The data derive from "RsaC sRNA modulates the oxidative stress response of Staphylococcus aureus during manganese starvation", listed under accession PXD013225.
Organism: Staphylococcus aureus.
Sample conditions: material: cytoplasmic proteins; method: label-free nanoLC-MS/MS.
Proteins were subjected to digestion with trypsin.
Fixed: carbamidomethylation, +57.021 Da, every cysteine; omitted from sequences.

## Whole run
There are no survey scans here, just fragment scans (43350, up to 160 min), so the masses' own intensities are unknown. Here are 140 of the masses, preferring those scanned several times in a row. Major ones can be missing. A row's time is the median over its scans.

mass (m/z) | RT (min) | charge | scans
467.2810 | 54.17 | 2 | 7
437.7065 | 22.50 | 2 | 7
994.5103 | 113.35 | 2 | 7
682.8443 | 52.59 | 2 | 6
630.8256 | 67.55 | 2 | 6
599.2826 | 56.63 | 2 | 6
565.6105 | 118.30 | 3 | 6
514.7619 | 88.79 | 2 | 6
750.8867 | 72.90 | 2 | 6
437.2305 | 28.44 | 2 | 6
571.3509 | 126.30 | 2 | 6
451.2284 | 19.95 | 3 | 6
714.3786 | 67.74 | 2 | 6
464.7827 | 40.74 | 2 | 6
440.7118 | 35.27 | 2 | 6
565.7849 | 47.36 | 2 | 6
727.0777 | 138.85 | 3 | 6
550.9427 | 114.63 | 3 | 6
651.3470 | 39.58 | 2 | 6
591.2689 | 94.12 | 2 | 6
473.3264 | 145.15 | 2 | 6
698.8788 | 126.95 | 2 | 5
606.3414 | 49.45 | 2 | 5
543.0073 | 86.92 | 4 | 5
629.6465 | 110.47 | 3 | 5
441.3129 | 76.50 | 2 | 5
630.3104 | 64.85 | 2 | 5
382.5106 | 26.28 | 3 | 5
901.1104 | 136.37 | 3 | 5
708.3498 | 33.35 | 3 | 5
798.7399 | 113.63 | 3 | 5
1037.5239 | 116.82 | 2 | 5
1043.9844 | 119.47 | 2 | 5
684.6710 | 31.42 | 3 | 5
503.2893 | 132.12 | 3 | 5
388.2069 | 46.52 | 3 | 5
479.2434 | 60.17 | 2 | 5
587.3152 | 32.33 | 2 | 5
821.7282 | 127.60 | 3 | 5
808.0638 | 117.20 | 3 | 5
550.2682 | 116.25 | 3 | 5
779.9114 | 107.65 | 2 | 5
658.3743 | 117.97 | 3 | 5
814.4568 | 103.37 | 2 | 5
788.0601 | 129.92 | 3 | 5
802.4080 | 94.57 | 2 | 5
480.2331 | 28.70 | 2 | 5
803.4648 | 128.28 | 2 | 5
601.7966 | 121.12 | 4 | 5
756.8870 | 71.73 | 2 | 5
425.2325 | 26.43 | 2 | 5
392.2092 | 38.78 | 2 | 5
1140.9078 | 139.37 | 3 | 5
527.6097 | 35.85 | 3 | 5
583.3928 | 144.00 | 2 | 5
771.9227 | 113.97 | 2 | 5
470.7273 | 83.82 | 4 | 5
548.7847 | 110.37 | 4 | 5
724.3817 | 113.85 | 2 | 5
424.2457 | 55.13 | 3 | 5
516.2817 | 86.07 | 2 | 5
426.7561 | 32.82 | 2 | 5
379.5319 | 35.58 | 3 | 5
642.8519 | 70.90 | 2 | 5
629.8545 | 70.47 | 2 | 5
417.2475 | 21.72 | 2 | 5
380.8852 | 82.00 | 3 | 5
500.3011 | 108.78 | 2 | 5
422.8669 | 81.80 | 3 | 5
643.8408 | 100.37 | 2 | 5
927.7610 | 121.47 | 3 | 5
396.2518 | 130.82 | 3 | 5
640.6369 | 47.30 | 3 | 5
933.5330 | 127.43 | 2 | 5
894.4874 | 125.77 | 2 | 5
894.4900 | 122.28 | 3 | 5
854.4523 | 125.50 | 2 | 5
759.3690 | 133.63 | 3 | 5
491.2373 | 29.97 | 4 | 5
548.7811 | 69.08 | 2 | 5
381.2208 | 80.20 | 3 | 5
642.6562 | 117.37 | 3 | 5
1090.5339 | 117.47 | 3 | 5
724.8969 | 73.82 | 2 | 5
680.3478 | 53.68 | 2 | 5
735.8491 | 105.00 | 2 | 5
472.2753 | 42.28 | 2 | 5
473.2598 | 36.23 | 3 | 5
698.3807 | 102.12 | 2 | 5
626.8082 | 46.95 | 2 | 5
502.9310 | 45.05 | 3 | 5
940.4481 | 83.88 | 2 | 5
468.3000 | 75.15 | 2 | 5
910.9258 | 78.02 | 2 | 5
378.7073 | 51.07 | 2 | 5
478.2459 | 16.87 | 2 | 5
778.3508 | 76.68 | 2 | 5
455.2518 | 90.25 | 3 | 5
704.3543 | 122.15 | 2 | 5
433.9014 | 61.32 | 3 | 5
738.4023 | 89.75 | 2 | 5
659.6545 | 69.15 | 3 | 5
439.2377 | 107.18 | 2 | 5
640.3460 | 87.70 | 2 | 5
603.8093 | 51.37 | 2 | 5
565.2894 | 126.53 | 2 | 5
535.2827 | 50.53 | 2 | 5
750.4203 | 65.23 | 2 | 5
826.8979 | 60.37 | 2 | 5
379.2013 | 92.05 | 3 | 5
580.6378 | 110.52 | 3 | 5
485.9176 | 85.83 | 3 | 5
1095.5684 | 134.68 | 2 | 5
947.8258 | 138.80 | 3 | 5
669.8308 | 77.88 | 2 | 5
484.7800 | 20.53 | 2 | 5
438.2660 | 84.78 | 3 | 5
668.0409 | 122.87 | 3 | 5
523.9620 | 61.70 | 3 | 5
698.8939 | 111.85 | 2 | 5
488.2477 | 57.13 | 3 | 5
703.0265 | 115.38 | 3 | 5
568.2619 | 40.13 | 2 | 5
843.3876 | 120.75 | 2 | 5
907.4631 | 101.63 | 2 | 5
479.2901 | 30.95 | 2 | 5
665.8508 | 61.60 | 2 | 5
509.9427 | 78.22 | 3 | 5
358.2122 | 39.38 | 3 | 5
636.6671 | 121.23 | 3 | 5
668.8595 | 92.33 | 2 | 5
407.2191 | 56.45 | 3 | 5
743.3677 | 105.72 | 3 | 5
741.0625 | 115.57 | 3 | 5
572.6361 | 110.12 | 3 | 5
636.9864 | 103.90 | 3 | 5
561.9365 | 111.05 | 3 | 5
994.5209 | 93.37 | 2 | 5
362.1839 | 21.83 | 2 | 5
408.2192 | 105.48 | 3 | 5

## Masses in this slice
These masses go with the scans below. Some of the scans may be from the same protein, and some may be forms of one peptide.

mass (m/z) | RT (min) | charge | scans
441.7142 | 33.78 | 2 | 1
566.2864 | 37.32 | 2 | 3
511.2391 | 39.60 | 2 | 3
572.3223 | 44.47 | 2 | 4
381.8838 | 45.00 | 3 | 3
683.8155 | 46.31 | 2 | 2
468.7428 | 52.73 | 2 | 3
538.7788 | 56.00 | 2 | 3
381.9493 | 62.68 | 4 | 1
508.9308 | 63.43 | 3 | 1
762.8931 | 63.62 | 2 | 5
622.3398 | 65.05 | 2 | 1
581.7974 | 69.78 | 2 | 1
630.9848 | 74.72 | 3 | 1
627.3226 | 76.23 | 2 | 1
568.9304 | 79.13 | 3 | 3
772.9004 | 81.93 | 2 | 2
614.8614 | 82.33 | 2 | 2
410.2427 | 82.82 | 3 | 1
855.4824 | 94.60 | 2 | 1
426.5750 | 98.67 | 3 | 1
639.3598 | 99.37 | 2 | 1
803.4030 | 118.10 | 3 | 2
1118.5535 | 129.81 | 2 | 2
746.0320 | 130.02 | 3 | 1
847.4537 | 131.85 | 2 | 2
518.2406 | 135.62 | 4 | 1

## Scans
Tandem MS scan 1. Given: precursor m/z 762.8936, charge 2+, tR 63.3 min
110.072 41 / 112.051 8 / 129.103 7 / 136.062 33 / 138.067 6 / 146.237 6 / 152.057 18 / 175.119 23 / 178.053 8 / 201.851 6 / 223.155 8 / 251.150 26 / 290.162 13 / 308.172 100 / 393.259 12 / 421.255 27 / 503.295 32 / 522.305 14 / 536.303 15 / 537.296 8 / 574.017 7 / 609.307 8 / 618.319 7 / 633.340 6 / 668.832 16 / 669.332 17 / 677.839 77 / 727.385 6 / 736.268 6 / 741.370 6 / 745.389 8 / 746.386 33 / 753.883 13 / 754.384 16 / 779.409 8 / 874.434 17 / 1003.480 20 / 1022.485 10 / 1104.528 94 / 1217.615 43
Proposed sequence: AVHLTEQGADKAER (confidence 99%)
Protein: Protein translocase subunit SecA 1 (secA1, Q99VM2)
Explained peaks: 175.119: y_1; 503.295: y_4; 618.319: y_5; 746.386: y_7; 874.434: y_8; 1003.480: y_9; 1104.528: y_10; 1217.615: y_11; 609.307: y_11(2+); 677.839: y_12(2+); 727.385: y_13(2+); 308.172: b_3; 421.255: b_4; 522.305: b_5; 779.409: b_7; 1022.485: b_10; 668.832: y_12-18(2+); 669.332: y_12-17(2+); 290.162: b_3-18; 633.340: b_6-18; 393.259: a_4; 753.883: precursor-18(2+); 754.384: precursor-17(2+); 223.155: int. HL-28; 251.150: int. HL; 110.072: imm(H)

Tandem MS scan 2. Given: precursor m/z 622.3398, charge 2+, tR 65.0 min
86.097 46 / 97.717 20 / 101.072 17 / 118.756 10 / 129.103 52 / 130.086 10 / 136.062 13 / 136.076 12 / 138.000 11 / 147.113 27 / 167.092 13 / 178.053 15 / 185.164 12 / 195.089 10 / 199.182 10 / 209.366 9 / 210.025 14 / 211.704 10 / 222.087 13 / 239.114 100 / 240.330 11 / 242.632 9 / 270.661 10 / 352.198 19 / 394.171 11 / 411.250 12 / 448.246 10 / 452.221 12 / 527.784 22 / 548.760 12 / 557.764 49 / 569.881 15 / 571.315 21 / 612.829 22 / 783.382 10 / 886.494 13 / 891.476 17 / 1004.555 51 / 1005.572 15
Proposed sequence: THIDSIKATEK selected as M+1 (confidence 99%)
Protein: M42 family peptidase (D7S40_02525, A0A641ACM8)
Explained peaks: 147.113: y_1; 891.476: y_8; 1004.555: y_9; 571.315: y_10(2+); 239.114: b_2; 352.198: b_3; 129.103: y_1-18; 130.086: y_1-17; 612.829: precursor-18(2+); 86.097: imm(L/I)

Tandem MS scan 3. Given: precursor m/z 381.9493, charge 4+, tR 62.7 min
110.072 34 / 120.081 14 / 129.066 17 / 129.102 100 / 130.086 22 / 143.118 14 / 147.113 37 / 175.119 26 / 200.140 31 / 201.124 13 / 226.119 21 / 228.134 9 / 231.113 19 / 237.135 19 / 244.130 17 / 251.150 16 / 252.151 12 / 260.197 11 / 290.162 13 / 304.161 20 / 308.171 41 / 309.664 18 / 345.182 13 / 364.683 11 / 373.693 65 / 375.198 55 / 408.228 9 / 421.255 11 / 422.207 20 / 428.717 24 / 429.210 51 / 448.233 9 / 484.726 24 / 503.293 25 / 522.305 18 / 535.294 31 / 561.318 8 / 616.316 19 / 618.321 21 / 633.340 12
The same neutral mass as scan 1, in a different charge state. The peaks in common include scan 1's b_3, b_4, b_5, y_1, y_4 and y_5.
Proposed sequence: AVHLTEQGADKAER (confidence 99%)
Protein: Protein translocase subunit SecA 1 (secA1, Q99VM2)
Explained peaks: 175.119: y_1; 304.161: y_2; 375.198: y_3; 503.293: y_4; 252.151: y_4(2+); 618.321: y_5; 309.664: y_5(2+); 345.182: y_6(2+); 373.693: y_7(2+); 308.171: b_3; 421.255: b_4; 522.305: b_5; 428.717: y_8-18(2+); 429.210: y_8-17(2+); 290.162: b_3-18; 633.340: b_6-18; 143.118: a_2; 129.066: int. GA; 200.140: int. KA; 237.135: int. VH; 244.130: int. DK; 251.150: int. HL; 110.072: imm(H)

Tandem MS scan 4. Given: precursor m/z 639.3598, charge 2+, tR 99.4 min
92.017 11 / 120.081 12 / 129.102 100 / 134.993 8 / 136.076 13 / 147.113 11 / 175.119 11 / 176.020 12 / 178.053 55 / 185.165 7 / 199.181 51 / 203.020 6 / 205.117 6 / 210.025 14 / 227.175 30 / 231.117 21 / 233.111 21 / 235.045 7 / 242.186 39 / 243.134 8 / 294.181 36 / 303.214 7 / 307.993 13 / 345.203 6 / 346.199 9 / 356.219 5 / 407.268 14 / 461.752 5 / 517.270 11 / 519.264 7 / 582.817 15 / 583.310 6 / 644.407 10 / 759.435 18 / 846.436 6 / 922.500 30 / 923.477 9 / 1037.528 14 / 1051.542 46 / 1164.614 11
Proposed sequence: ILEYDEVLRK (confidence 99%)
Protein: Protein translocase subunit SecA 1 (secA1, Q99VM2)
Explained peaks: 147.113: y_1; 303.214: y_2; 644.407: y_5; 759.435: y_6; 922.500: y_7; 461.752: y_7(2+); 1051.542: y_8; 582.817: y_9(2+); 227.175: b_2; 356.219: b_3; 129.102: y_1-18; 517.270: y_8-18(2+); 199.181: a_2; 136.076: imm(Y)

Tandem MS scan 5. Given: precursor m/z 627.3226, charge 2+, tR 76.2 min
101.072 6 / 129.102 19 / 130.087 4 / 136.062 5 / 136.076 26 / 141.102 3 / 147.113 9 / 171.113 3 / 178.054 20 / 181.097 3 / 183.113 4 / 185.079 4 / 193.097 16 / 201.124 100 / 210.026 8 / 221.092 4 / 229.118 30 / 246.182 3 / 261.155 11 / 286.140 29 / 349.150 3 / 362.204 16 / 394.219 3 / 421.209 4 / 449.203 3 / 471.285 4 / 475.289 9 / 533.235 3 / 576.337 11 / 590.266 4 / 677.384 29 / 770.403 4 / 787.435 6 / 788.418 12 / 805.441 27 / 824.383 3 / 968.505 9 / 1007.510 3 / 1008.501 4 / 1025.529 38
Proposed sequence: DLGYQTTLTNK (confidence 99%)
Protein: M42 family peptidase (D7S40_02525, A0A641ACM8)
Explained peaks: 147.113: y_1; 261.155: y_2; 362.204: y_3; 475.289: y_4; 576.337: y_5; 677.384: y_6; 805.441: y_7; 968.505: y_8; 1025.529: y_9; 229.118: b_2; 286.140: b_3; 449.203: b_4; 129.102: y_1-18; 130.087: y_1-17; 787.435: y_7-18; 788.418: y_7-17; 394.219: y_7-18(2+); 1007.510: y_9-18; 1008.501: y_9-17; 201.124: a_2; 421.209: a_4; 171.113: int. LG; 193.097: int. GY-28; 221.092: int. GY; 349.150: int. GYQ; 101.072: imm(Q); 136.076: imm(Y)

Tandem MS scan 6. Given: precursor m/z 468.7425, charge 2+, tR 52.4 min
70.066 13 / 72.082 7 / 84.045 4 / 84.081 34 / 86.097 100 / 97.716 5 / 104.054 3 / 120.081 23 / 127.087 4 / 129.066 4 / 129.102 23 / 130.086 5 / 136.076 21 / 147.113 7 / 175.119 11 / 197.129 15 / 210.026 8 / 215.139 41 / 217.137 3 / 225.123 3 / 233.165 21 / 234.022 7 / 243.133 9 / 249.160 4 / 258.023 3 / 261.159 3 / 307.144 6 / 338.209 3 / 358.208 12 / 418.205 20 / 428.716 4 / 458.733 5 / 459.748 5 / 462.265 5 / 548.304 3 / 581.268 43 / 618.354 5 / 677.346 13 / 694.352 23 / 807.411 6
Proposed sequence: EIIYNER (confidence 95%)
Protein: Protein translocase subunit SecA 1 (secA1, Q99VM2)
Explained peaks: 175.119: y_1; 418.205: y_3; 581.268: y_4; 694.352: y_5; 243.133: b_2; 225.123: b_2-18; 338.209: b_3-18; 215.139: a_2; 84.045: imm(E-18); 86.097: imm(L/I); 136.076: imm(Y)

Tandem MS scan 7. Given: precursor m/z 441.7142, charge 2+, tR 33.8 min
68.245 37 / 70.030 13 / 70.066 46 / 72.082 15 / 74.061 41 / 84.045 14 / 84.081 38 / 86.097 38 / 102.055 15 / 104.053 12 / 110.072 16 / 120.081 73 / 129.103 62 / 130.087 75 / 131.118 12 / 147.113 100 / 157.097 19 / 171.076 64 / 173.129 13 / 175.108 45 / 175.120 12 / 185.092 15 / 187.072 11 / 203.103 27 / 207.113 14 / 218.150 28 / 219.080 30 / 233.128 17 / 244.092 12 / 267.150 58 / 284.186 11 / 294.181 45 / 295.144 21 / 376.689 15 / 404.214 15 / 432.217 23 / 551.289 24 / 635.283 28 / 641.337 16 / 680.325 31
Proposed sequence: TTEFGEAK (confidence 99%)
Protein: Protein translocase subunit SecA 1 (secA1, Q99VM2)
Explained peaks: 147.113: y_1; 218.150: y_2; 404.214: y_4; 680.325: y_6; 203.103: b_2; 129.103: y_1-18; 130.087: y_1-17; 185.092: b_2-18; 74.061: a_1; 175.108: a_2; 84.045: imm(E-18); 84.081: imm(K-17); 102.055: imm(E); 120.081: imm(F)

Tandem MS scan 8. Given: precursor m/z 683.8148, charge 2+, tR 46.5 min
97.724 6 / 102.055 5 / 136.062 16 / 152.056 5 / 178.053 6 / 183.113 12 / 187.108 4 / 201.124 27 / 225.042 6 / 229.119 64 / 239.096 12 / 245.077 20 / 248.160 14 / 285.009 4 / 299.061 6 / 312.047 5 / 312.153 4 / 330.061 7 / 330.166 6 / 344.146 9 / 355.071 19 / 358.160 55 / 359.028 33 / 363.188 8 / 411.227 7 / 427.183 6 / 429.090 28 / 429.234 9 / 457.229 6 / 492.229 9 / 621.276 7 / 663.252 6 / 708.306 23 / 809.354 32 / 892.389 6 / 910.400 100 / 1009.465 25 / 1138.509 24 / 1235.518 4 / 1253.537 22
Proposed sequence: IDEVTTSEEDTK (confidence 99%)
Protein: M42 family peptidase (D7S40_02525, A0A641ACM8)
Explained peaks: 248.160: y_2; 363.188: y_3; 492.229: y_4; 621.276: y_5; 708.306: y_6; 809.354: y_7; 910.400: y_8; 1009.465: y_9; 1138.509: y_10; 1253.537: y_11; 229.119: b_2; 358.160: b_3; 457.229: b_4; 892.389: y_8-18; 1235.518: y_11-18; 201.124: a_2; 330.166: a_3; 429.234: a_4; 245.077: int. DE; 344.146: int. DEV; 102.055: imm(E)

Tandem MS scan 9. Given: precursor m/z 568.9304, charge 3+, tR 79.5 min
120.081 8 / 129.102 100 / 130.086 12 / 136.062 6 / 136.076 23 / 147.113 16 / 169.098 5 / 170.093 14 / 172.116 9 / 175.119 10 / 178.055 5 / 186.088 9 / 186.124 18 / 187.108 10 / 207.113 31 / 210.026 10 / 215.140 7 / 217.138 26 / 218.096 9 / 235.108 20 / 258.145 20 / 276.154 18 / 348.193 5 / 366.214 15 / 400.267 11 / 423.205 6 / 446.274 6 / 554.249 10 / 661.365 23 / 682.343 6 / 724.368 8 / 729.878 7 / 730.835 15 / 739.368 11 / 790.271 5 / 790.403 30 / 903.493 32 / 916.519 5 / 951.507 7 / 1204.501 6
Proposed sequence: MLKQDEDYKYDEK (confidence 99%)
Protein: Protein translocase subunit SecA 1 (secA1, Q99VM2)
Explained peaks: 147.113: y_1; 276.154: y_2; 554.249: y_4; 682.343: y_5; 423.205: y_6(2+); 1204.501: y_9; 730.835: y_11(2+); 129.102: y_1-18; 130.086: y_1-17; 258.145: y_2-18; 217.138: a_2; 136.076: imm(Y)

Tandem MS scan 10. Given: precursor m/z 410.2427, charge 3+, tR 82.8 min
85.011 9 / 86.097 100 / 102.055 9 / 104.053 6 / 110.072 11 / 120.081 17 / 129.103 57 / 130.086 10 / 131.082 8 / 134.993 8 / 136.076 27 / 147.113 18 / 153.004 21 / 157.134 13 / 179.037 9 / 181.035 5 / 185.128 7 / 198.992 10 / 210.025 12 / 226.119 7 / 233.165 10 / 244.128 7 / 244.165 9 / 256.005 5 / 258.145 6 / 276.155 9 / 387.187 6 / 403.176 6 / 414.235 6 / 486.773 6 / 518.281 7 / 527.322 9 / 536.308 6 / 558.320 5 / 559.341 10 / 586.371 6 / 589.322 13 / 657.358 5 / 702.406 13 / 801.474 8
Proposed sequence: LADKVIALEEK (confidence 99%)
Protein: Protein translocase subunit SecA 1 (secA1, Q99VM2)
Explained peaks: 147.113: y_1; 276.155: y_2; 518.281: y_4; 589.322: y_5; 702.406: y_6; 801.474: y_7; 558.320: y_10(2+); 185.128: b_2; 527.322: b_5; 129.103: y_1-18; 130.086: y_1-17; 258.145: y_2-18; 387.187: y_3-18; 157.134: a_2; 244.128: int. DK; 414.235: int. ADKV; 86.097: imm(L/I); 102.055: imm(E)

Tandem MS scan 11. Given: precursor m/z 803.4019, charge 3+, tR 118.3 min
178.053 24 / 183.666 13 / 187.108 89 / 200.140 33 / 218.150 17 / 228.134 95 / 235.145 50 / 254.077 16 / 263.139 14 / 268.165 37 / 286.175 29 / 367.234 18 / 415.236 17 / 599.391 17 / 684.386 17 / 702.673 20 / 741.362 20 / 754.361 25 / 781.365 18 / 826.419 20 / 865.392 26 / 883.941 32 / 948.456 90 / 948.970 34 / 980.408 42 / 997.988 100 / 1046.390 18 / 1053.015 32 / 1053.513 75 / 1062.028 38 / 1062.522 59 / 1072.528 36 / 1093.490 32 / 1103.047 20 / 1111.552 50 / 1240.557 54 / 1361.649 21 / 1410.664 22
Proposed sequence: SVVQVEDNIEREKTTEFGEAK (confidence 90%)
Protein: Protein translocase subunit SecA 1 (secA1, Q99VM2)
Explained peaks: 218.150: y_2; 781.365: y_7; 826.419: y_14(2+); 883.941: y_15(2+); 948.456: y_16(2+); 997.988: y_17(2+); 1062.028: y_18(2+); 1111.552: y_19(2+); 187.108: b_2; 286.175: b_3; 200.140: y_2-18; 865.392: y_8-17; 1053.015: y_18-18(2+); 1053.513: y_18-17(2+); 1103.047: y_19-17(2+); 268.165: b_3-18; 228.134: int. VQ; 1062.522: y_18(2+) isotope

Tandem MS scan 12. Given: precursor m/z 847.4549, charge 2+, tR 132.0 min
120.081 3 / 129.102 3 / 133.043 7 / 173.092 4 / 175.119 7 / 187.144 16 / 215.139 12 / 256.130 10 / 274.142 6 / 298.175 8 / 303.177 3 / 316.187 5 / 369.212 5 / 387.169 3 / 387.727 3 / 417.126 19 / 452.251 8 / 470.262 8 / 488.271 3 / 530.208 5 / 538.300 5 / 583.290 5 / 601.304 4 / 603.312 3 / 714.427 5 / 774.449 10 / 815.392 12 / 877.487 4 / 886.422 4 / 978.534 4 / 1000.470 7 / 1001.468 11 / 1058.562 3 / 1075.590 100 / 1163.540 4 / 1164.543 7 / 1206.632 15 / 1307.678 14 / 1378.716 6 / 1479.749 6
Proposed sequence: TLTATMPTYLNALAGR (confidence 99%)
Protein: Protein translocase subunit SecA 1 (secA1, Q99VM2)
Explained peaks: 175.119: y_1; 303.177: y_3; 714.427: y_7; 877.487: y_8; 978.534: y_9; 1075.590: y_10; 538.300: y_10(2+); 1206.632: y_11; 1307.678: y_12; 1378.716: y_13; 1479.749: y_14; 215.139: b_2; 316.187: b_3; 488.271: b_5; 1058.562: y_10-17; 298.175: b_3-18; 369.212: b_4-18; 470.262: b_5-18; 601.304: b_6-18; 187.144: a_2; 173.092: int. TA; 256.130: int. TAT-18; 274.142: int. TAT

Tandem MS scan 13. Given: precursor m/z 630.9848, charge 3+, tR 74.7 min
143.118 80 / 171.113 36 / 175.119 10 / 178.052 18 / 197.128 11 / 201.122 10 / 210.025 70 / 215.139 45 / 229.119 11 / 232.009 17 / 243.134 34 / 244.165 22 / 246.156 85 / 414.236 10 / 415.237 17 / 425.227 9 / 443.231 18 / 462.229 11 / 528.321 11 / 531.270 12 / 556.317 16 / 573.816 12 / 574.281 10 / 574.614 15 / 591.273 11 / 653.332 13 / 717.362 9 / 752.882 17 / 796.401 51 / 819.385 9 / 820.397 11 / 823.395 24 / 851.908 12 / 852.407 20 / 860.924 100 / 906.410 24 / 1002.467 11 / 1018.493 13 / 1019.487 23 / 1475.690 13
Proposed sequence: AVESAQKRVEGNNFDAR (confidence 90%)
Protein: Protein translocase subunit SecA 1 (secA1, Q99VM2)
Explained peaks: 175.119: y_1; 246.156: y_2; 653.332: y_11(2+); 717.362: y_12(2+); 752.882: y_13(2+); 796.401: y_14(2+); 531.270: y_14(3+); 860.924: y_15(2+); 574.281: y_15(3+); 171.113: b_2; 823.395: b_15(2+); 851.908: y_15-18(2+); 852.407: y_15-17(2+); 143.118: a_2; 201.122: int. VE-28; 229.119: int. VE; 574.614: y_15(3+) isotope

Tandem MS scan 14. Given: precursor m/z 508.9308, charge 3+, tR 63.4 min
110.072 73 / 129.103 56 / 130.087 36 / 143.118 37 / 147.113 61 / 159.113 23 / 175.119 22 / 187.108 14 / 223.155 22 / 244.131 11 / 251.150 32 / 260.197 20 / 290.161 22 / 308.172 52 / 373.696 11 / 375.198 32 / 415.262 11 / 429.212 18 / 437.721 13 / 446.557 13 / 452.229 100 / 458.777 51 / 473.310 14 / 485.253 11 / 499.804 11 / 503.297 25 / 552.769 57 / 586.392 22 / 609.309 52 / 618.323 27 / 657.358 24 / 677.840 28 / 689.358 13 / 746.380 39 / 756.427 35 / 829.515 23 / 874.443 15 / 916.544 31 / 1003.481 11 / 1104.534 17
Same neutral mass as scan 1, in a different charge state and at about the same time. The peaks in common include scan 1's y_4, y_5, y_7, y_8, y_9, y_10, y_11(2+) and y_12(2+).
Proposed sequence: AVHLTEQGADKAER (confidence 99%)
Protein: Protein translocase subunit SecA 1 (secA1, Q99VM2)
Explained peaks: 175.119: y_1; 375.198: y_3; 503.297: y_4; 618.323: y_5; 689.358: y_6; 746.380: y_7; 373.696: y_7(2+); 874.443: y_8; 437.721: y_8(2+); 1003.481: y_9; 1104.534: y_10; 552.769: y_10(2+); 609.309: y_11(2+); 677.840: y_12(2+); 452.229: y_12(3+); 485.253: y_13(3+); 308.172: b_3; 429.212: y_8-17(2+); 290.161: b_3-18; 143.118: a_2; 223.155: int. HL-28; 244.131: int. DK; 251.150: int. HL; 110.072: imm(H)

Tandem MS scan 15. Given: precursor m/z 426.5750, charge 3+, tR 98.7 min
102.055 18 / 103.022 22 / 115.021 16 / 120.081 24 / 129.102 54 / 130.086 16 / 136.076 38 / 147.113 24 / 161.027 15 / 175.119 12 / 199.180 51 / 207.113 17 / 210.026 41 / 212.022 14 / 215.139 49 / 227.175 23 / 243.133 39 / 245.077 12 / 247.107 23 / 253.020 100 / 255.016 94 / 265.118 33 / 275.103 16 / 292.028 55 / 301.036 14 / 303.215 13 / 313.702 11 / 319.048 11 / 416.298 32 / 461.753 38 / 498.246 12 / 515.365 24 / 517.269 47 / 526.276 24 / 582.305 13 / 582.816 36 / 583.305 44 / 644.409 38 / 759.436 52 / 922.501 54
Same neutral mass as scan 4, in a different charge state. The peaks in common include that scan's b_2, y_1, y_2, y_5, y_6, y_7, y_7(2+) and y_9(2+).
Proposed sequence: ILEYDEVLRK (confidence 99%)
Protein: Protein translocase subunit SecA 1 (secA1, Q99VM2)
Explained peaks: 147.113: y_1; 303.215: y_2; 416.298: y_3; 515.365: y_4; 644.409: y_5; 759.436: y_6; 922.501: y_7; 461.753: y_7(2+); 526.276: y_8(2+); 582.816: y_9(2+); 227.175: b_2; 129.102: y_1-18; 130.086: y_1-17; 313.702: y_5-18(2+); 517.269: y_8-18(2+); 199.180: a_2; 215.139: int. LE-28; 243.133: int. LE; 245.077: int. DE; 102.055: imm(E); 136.076: imm(Y)

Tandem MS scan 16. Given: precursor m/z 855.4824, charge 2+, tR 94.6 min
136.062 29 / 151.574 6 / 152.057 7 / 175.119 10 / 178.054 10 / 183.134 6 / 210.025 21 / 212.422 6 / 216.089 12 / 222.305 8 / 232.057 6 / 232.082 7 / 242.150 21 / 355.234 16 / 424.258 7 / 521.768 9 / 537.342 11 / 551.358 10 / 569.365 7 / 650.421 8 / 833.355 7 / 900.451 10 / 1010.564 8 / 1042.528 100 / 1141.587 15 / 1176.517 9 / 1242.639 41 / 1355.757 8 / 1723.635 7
Proposed sequence: GALLITVPGKNDEVQR (confidence 90%)
Protein: M42 family peptidase (D7S40_02525, A0A641ACM8)
Explained peaks: 175.119: y_1; 1042.528: y_9; 521.768: y_9(2+); 1141.587: y_10; 1242.639: y_11; 242.150: b_3; 355.234: b_4; 569.365: b_6; 551.358: b_6-18; 650.421: b_7-18

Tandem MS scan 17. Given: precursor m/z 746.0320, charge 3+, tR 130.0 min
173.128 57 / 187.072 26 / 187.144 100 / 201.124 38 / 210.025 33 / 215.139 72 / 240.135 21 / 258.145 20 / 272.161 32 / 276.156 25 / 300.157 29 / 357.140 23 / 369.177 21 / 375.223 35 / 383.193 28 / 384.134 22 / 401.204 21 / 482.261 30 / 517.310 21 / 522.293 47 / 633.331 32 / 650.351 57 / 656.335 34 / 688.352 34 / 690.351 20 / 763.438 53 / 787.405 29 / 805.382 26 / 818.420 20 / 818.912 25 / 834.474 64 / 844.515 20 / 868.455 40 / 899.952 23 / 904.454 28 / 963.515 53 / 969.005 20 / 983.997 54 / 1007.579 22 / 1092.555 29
Proposed sequence: TLTGINSPSGDTEEAIQFVEK (confidence 90%)
Protein: M42 family peptidase (D7S40_02525, A0A641ACM8)
Explained peaks: 276.156: y_2; 375.223: y_3; 522.293: y_4; 650.351: y_5; 763.438: y_6; 834.474: y_7; 963.515: y_8; 482.261: y_8(2+); 1092.555: y_9; 215.139: b_2; 258.145: y_2-18; 633.331: y_5-17; 187.144: a_2; 272.161: int. LTG; 357.140: int. PSGD

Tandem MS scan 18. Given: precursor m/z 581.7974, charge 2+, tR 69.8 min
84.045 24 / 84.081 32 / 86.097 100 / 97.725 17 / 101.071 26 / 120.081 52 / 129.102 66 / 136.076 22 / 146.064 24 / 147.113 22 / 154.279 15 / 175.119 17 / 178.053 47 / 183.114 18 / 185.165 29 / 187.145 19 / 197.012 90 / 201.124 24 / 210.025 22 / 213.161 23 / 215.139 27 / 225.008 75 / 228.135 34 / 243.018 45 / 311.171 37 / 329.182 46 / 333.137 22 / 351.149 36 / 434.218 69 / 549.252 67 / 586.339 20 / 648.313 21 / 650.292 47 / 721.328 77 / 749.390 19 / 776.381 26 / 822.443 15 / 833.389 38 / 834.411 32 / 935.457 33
Proposed sequence: GAVTIATN[Deamidated]MAGR (confidence 99%)
Protein: Protein translocase subunit SecA 1 (secA1, Q99VM2)
Explained peaks: 175.119: y_1; 434.218: y_4; 650.292: y_6; 721.328: y_7; 834.411: y_8; 935.457: y_9; 228.135: b_3; 329.182: b_4; 311.171: b_4-18; 101.071: a_2; 86.097: imm(L/I)

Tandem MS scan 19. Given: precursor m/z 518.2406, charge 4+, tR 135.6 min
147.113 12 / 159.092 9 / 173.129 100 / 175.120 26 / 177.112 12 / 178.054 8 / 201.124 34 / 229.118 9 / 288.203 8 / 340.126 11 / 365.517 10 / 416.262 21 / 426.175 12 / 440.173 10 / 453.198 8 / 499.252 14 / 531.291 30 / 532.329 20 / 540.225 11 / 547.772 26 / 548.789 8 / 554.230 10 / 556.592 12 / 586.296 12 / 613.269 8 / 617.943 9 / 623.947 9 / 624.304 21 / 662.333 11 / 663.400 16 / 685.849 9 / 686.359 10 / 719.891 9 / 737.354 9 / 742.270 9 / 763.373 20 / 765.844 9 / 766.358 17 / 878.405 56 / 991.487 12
Proposed sequence: SIDSHWTDHIDTMDQLR (confidence 99%)
Protein: Protein translocase subunit SecA 1 (secA1, Q99VM2)
Explained peaks: 175.120: y_1; 288.203: y_2; 416.262: y_3; 531.291: y_4; 662.333: y_5; 763.373: y_6; 878.405: y_7; 991.487: y_8; 765.844: y_12(2+); 556.592: y_13(3+); 623.947: y_15(3+); 201.124: b_2; 540.225: b_9(2+); 173.129: a_2; 229.118: int. ID; 340.126: int. DSH; 159.092: imm(W)

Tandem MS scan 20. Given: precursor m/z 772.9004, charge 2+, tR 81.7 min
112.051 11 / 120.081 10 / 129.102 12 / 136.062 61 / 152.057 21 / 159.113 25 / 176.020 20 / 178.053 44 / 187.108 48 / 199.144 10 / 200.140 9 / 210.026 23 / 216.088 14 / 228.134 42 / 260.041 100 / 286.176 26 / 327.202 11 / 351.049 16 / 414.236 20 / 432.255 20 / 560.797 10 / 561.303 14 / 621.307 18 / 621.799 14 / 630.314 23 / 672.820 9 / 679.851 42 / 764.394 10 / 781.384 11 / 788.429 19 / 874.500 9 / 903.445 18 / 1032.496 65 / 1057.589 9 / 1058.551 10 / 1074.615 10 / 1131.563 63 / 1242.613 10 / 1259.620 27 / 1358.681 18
Against scan 11, the neutral mass is about 863.40 Da lighter. Recurring here: scan 11's b_2 and b_3. Moved by the same mass, divided by the ion's charge: scan 11's y_18(2+) to 630.314 (y_10(2+) here), y_19(2+) to 679.851 (y_11(2+) here).
Proposed sequence: SVVQVEDNIEREK (confidence 99%)
Protein: Protein translocase subunit SecA 1 (secA1, Q99VM2)
Explained peaks: 432.255: y_3; 561.303: y_4; 788.429: y_6; 903.445: y_7; 1032.496: y_8; 1131.563: y_9; 1259.620: y_10; 630.314: y_10(2+); 1358.681: y_11; 679.851: y_11(2+); 187.108: b_2; 286.176: b_3; 414.236: b_4; 129.102: y_1-18; 1242.613: y_10-17; 621.307: y_10-18(2+); 621.799: y_10-17(2+); 159.113: a_2; 764.394: precursor-17(2+); 199.144: int. VV; 200.140: int. VQ-28; 228.134: int. VQ; 327.202: int. VVQ

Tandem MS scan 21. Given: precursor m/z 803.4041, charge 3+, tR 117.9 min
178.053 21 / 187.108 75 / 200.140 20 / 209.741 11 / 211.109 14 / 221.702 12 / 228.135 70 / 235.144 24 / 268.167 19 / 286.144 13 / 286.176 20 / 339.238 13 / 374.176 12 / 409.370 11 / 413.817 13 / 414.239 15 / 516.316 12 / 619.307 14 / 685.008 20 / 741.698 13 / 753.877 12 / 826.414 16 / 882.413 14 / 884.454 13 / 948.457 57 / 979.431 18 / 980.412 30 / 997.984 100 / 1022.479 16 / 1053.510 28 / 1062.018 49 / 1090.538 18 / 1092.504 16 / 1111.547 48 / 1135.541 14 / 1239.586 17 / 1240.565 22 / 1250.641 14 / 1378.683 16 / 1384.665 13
Same precursor as scan 11 and at about the same time. The peaks in common include scan 11's b_2, b_3, y_14(2+), y_16(2+), y_17(2+), y_18(2+) and y_19(2+).
Proposed sequence: SVVQVEDNIEREKTTEFGEAK (confidence 90%)
Protein: Protein translocase subunit SecA 1 (secA1, Q99VM2)
Explained peaks: 882.413: y_8; 826.414: y_14(2+); 948.457: y_16(2+); 997.984: y_17(2+); 1062.018: y_18(2+); 1111.547: y_19(2+); 187.108: b_2; 286.176: b_3; 414.239: b_4; 200.140: y_2-18; 1053.510: y_18-17(2+); 268.167: b_3-18; 228.135: int. VQ

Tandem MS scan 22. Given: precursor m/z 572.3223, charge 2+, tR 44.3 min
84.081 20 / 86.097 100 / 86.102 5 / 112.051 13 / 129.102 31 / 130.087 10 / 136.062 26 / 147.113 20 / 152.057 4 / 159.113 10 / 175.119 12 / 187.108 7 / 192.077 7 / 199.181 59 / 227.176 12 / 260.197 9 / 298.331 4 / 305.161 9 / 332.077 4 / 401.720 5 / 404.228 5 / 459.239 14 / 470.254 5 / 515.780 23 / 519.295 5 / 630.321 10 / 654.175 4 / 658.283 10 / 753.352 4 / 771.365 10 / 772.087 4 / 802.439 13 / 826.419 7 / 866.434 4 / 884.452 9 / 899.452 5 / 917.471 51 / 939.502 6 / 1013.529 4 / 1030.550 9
Proposed sequence: ILDGNNKEIK (confidence 99%)
Protein: Protein translocase subunit SecA 1 (secA1, Q99VM2)
Explained peaks: 147.113: y_1; 260.197: y_2; 802.439: y_7; 401.720: y_7(2+); 917.471: y_8; 459.239: y_8(2+); 1030.550: y_9; 515.780: y_9(2+); 227.176: b_2; 884.452: b_8; 129.102: y_1-18; 130.087: y_1-17; 899.452: y_8-18; 1013.529: y_9-17; 866.434: b_8-18; 199.181: a_2; 84.081: imm(K-17); 86.097: imm(L/I)

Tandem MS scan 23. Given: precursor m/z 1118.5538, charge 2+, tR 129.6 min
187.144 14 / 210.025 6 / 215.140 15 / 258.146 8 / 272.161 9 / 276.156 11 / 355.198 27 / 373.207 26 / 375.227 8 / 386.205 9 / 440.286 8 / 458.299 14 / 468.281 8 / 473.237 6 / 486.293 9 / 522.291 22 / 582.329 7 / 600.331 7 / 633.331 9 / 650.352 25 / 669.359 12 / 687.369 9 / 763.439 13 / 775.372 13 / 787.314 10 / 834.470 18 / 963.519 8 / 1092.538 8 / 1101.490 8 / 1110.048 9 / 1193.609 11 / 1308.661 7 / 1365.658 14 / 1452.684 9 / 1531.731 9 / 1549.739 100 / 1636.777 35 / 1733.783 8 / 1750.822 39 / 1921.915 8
The same neutral mass as scan 17, at another charge and at about the same time. The peaks in common include that scan's b_2, y_2, y_3, y_4, y_5, y_6, y_7 and y_8.
Proposed sequence: TLTGINSPSGDTEEAIQFVEK (confidence 98%)
Protein: M42 family peptidase (D7S40_02525, A0A641ACM8)
Explained peaks: 276.156: y_2; 375.227: y_3; 522.291: y_4; 650.352: y_5; 763.439: y_6; 834.470: y_7; 963.519: y_8; 1193.609: y_10; 1365.658: y_12; 1452.684: y_13; 1549.739: y_14; 775.372: y_14(2+); 1636.777: y_15; 1750.822: y_16; 215.140: b_2; 373.207: b_4; 486.293: b_5; 600.331: b_6; 687.369: b_7; 258.146: y_2-18; 633.331: y_5-17; 1531.731: y_14-18; 1733.783: y_16-17; 355.198: b_4-18; 468.281: b_5-18; 582.329: b_6-18; 669.359: b_7-18; 187.144: a_2; 458.299: a_5; 1110.048: precursor-17(2+); 272.161: int. LTG; 386.205: int. TGIN

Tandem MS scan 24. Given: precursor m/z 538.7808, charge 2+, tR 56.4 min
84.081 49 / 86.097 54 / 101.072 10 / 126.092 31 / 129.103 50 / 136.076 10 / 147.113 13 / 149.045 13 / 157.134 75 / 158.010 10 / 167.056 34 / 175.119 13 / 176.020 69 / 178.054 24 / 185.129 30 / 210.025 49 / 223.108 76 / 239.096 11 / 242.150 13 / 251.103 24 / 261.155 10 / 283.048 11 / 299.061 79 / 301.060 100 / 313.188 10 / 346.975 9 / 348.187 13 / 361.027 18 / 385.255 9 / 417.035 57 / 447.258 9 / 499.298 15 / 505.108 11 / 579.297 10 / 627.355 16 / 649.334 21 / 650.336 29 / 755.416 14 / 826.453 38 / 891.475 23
Proposed sequence: SYAQQNPLR (confidence 99%)
Protein: Protein translocase subunit SecA 1 (secA1, Q99VM2)
Explained peaks: 175.119: y_1; 385.255: y_3; 499.298: y_4; 627.355: y_5; 755.416: y_6; 826.453: y_7; 251.103: b_2; 223.108: a_2; 86.097: imm(L/I); 101.072: imm(Q); 136.076: imm(Y)

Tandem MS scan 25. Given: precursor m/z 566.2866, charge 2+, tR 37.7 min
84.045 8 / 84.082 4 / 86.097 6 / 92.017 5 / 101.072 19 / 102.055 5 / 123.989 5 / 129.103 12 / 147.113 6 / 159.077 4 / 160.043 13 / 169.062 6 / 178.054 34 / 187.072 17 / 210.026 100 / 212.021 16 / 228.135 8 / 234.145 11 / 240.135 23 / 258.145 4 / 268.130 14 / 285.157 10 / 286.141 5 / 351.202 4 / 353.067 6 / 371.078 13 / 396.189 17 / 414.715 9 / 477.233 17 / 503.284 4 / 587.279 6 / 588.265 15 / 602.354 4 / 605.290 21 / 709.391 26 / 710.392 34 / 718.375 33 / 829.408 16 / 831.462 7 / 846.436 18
Proposed sequence: EGVQIQNESK (confidence 99%)
Protein: Protein translocase subunit SecA 1 (secA1, Q99VM2)
Explained peaks: 147.113: y_1; 234.145: y_2; 477.233: y_4; 605.290: y_5; 718.375: y_6; 846.436: y_7; 187.072: b_2; 286.141: b_3; 129.103: y_1-18; 587.279: y_5-18; 588.265: y_5-17; 829.408: y_7-17; 414.715: y_7-18(2+); 169.062: b_2-18; 268.130: b_3-18; 396.189: b_4-18; 102.055: a_1; 159.077: a_2; 258.145: a_3; 285.157: int. GVQ; 84.045: imm(E-18); 84.082: imm(K-17); 86.097: imm(L/I); 101.072: imm(Q)

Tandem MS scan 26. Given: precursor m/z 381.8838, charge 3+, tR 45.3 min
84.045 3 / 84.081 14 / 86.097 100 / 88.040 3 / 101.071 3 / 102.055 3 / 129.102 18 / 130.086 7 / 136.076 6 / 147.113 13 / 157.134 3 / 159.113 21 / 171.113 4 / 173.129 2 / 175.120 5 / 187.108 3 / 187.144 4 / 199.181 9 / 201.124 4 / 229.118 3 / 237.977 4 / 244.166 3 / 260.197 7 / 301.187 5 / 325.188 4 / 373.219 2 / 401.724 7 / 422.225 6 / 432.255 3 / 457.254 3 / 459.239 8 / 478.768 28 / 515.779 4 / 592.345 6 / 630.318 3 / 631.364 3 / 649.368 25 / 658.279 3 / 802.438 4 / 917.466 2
Same neutral mass as scan 22, in a different charge state. Shared peaks include scan 22's y_1, y_2, y_7, y_7(2+), y_8, y_8(2+) and y_9(2+).
Proposed sequence: ILDGNNKEIK (confidence 99%)
Protein: Protein translocase subunit SecA 1 (secA1, Q99VM2)
Explained peaks: 147.113: y_1; 260.197: y_2; 373.219: y_6(2+); 802.438: y_7; 401.724: y_7(2+); 917.466: y_8; 459.239: y_8(2+); 515.779: y_9(2+); 129.102: y_1-18; 130.086: y_1-17; 199.181: a_2; 201.124: int. LD-28; 229.118: int. LD; 84.045: imm(E-18); 84.081: imm(K-17); 86.097: imm(L/I); 88.040: imm(D); 102.055: imm(E)

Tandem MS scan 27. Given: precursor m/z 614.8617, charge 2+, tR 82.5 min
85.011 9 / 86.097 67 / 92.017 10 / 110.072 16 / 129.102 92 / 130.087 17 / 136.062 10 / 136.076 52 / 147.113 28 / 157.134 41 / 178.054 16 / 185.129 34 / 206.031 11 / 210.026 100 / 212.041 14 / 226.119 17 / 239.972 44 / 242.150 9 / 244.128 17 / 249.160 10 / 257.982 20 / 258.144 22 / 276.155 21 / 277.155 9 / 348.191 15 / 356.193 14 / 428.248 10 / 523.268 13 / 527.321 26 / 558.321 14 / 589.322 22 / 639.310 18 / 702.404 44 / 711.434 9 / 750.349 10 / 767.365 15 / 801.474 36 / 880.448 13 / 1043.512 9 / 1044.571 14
Same neutral mass as scan 10, in a different charge state and at about the same time. Recurring here: scan 10's b_2, b_5, y_1, y_2, y_5, y_6, y_7 and y_10(2+).
Proposed sequence: LADKVIALEEK (confidence 99%)
Protein: Protein translocase subunit SecA 1 (secA1, Q99VM2)
Explained peaks: 147.113: y_1; 276.155: y_2; 589.322: y_5; 702.404: y_6; 801.474: y_7; 558.321: y_10(2+); 185.129: b_2; 428.248: b_4; 527.321: b_5; 711.434: b_7; 129.102: y_1-18; 130.087: y_1-17; 258.144: y_2-18; 157.134: a_2; 244.128: int. DK; 86.097: imm(L/I)
Probable second peptide in the scan: ALYLQGYNSAK [z=2] - 348.191: b_3; 639.310: y_6; 767.365: y_7; 880.448: y_8; 1043.512: y_9

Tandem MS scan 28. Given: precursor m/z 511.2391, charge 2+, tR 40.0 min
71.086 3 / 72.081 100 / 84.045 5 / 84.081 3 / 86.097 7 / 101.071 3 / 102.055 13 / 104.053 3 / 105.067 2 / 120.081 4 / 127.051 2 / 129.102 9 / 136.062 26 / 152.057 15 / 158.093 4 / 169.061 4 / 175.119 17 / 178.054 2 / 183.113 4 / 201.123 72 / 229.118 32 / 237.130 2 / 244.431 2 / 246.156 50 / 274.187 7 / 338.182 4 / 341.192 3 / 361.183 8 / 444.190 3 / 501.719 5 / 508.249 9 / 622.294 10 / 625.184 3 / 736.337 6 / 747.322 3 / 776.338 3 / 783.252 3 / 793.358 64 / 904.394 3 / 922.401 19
Proposed sequence: VEGNNFDAR (confidence 99%)
Protein: Protein translocase subunit SecA 1 (secA1, Q99VM2)
Explained peaks: 175.119: y_1; 246.156: y_2; 361.183: y_3; 508.249: y_4; 622.294: y_5; 736.337: y_6; 793.358: y_7; 922.401: y_8; 229.118: b_2; 158.093: y_1-17; 776.338: y_7-17; 904.394: y_8-18; 201.123: a_2; 72.081: imm(V); 84.045: imm(E-18); 102.055: imm(E); 120.081: imm(F)

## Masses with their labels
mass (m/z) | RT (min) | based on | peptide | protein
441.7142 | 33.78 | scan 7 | TTEFGEAK | secA1
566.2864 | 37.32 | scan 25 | EGVQIQNESK | secA1
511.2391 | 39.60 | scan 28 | VEGNNFDAR | secA1
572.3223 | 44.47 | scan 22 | ILDGNNKEIK | secA1
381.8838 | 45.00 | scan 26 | ILDGNNKEIK | secA1
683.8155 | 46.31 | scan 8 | IDEVTTSEEDTK | M42 family peptidase (A0A641ACM8)
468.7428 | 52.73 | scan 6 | EIIYNER | secA1
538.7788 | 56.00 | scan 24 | SYAQQNPLR | secA1
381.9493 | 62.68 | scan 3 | AVHLTEQGADKAER | secA1
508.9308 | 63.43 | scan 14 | AVHLTEQGADKAER | secA1
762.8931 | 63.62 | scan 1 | AVHLTEQGADKAER | secA1
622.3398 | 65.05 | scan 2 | THIDSIKATEK selected as M+1 | M42 family peptidase (A0A641ACM8)
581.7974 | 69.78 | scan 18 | GAVTIATN[Deamidated]MAGR | secA1
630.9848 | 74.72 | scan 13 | AVESAQKRVEGNNFDAR | secA1
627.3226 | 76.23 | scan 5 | DLGYQTTLTNK | M42 family peptidase (A0A641ACM8)
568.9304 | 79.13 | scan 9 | MLKQDEDYKYDEK | secA1
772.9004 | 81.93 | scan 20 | SVVQVEDNIEREK | secA1
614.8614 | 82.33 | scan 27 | LADKVIALEEK | secA1
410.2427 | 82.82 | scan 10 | LADKVIALEEK | secA1
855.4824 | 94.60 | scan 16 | GALLITVPGKNDEVQR | M42 family peptidase (A0A641ACM8)
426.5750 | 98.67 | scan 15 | ILEYDEVLRK | secA1
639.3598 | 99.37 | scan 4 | ILEYDEVLRK | secA1
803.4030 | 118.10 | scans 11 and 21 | SVVQVEDNIEREKTTEFGEAK | secA1
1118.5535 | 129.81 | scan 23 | TLTGINSPSGDTEEAIQFVEK | M42 family peptidase (A0A641ACM8)
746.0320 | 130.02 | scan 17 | TLTGINSPSGDTEEAIQFVEK | M42 family peptidase (A0A641ACM8)
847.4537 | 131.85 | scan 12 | TLTATMPTYLNALAGR | secA1
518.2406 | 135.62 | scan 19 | SIDSHWTDHIDTMDQLR | secA1

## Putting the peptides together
- Scans 1, 3, 4, 6, 7, 9, 10, 11, 12, 13, 14, 15, 18, 19, 20, 21, 22, 24, 25, 26, 27 and 28: 16 peptides of Protein translocase subunit SecA 1 (secA1, Q99VM2). These scans cover residues 7-16, 21-31, 113-128, 249-261, 264-277, 347-356, 484-495, 583-599, 602-611, 614-620, 722-738, 745-753 and 781-801 of its 843 residues.
- Scans 2, 5, 8, 16, 17 and 23: 5 peptides of M42 family peptidase (D7S40_02525, A0A641ACM8). These scans cover residues 10-30, 34-60, 141-152 and 322-332 of its 343 residues.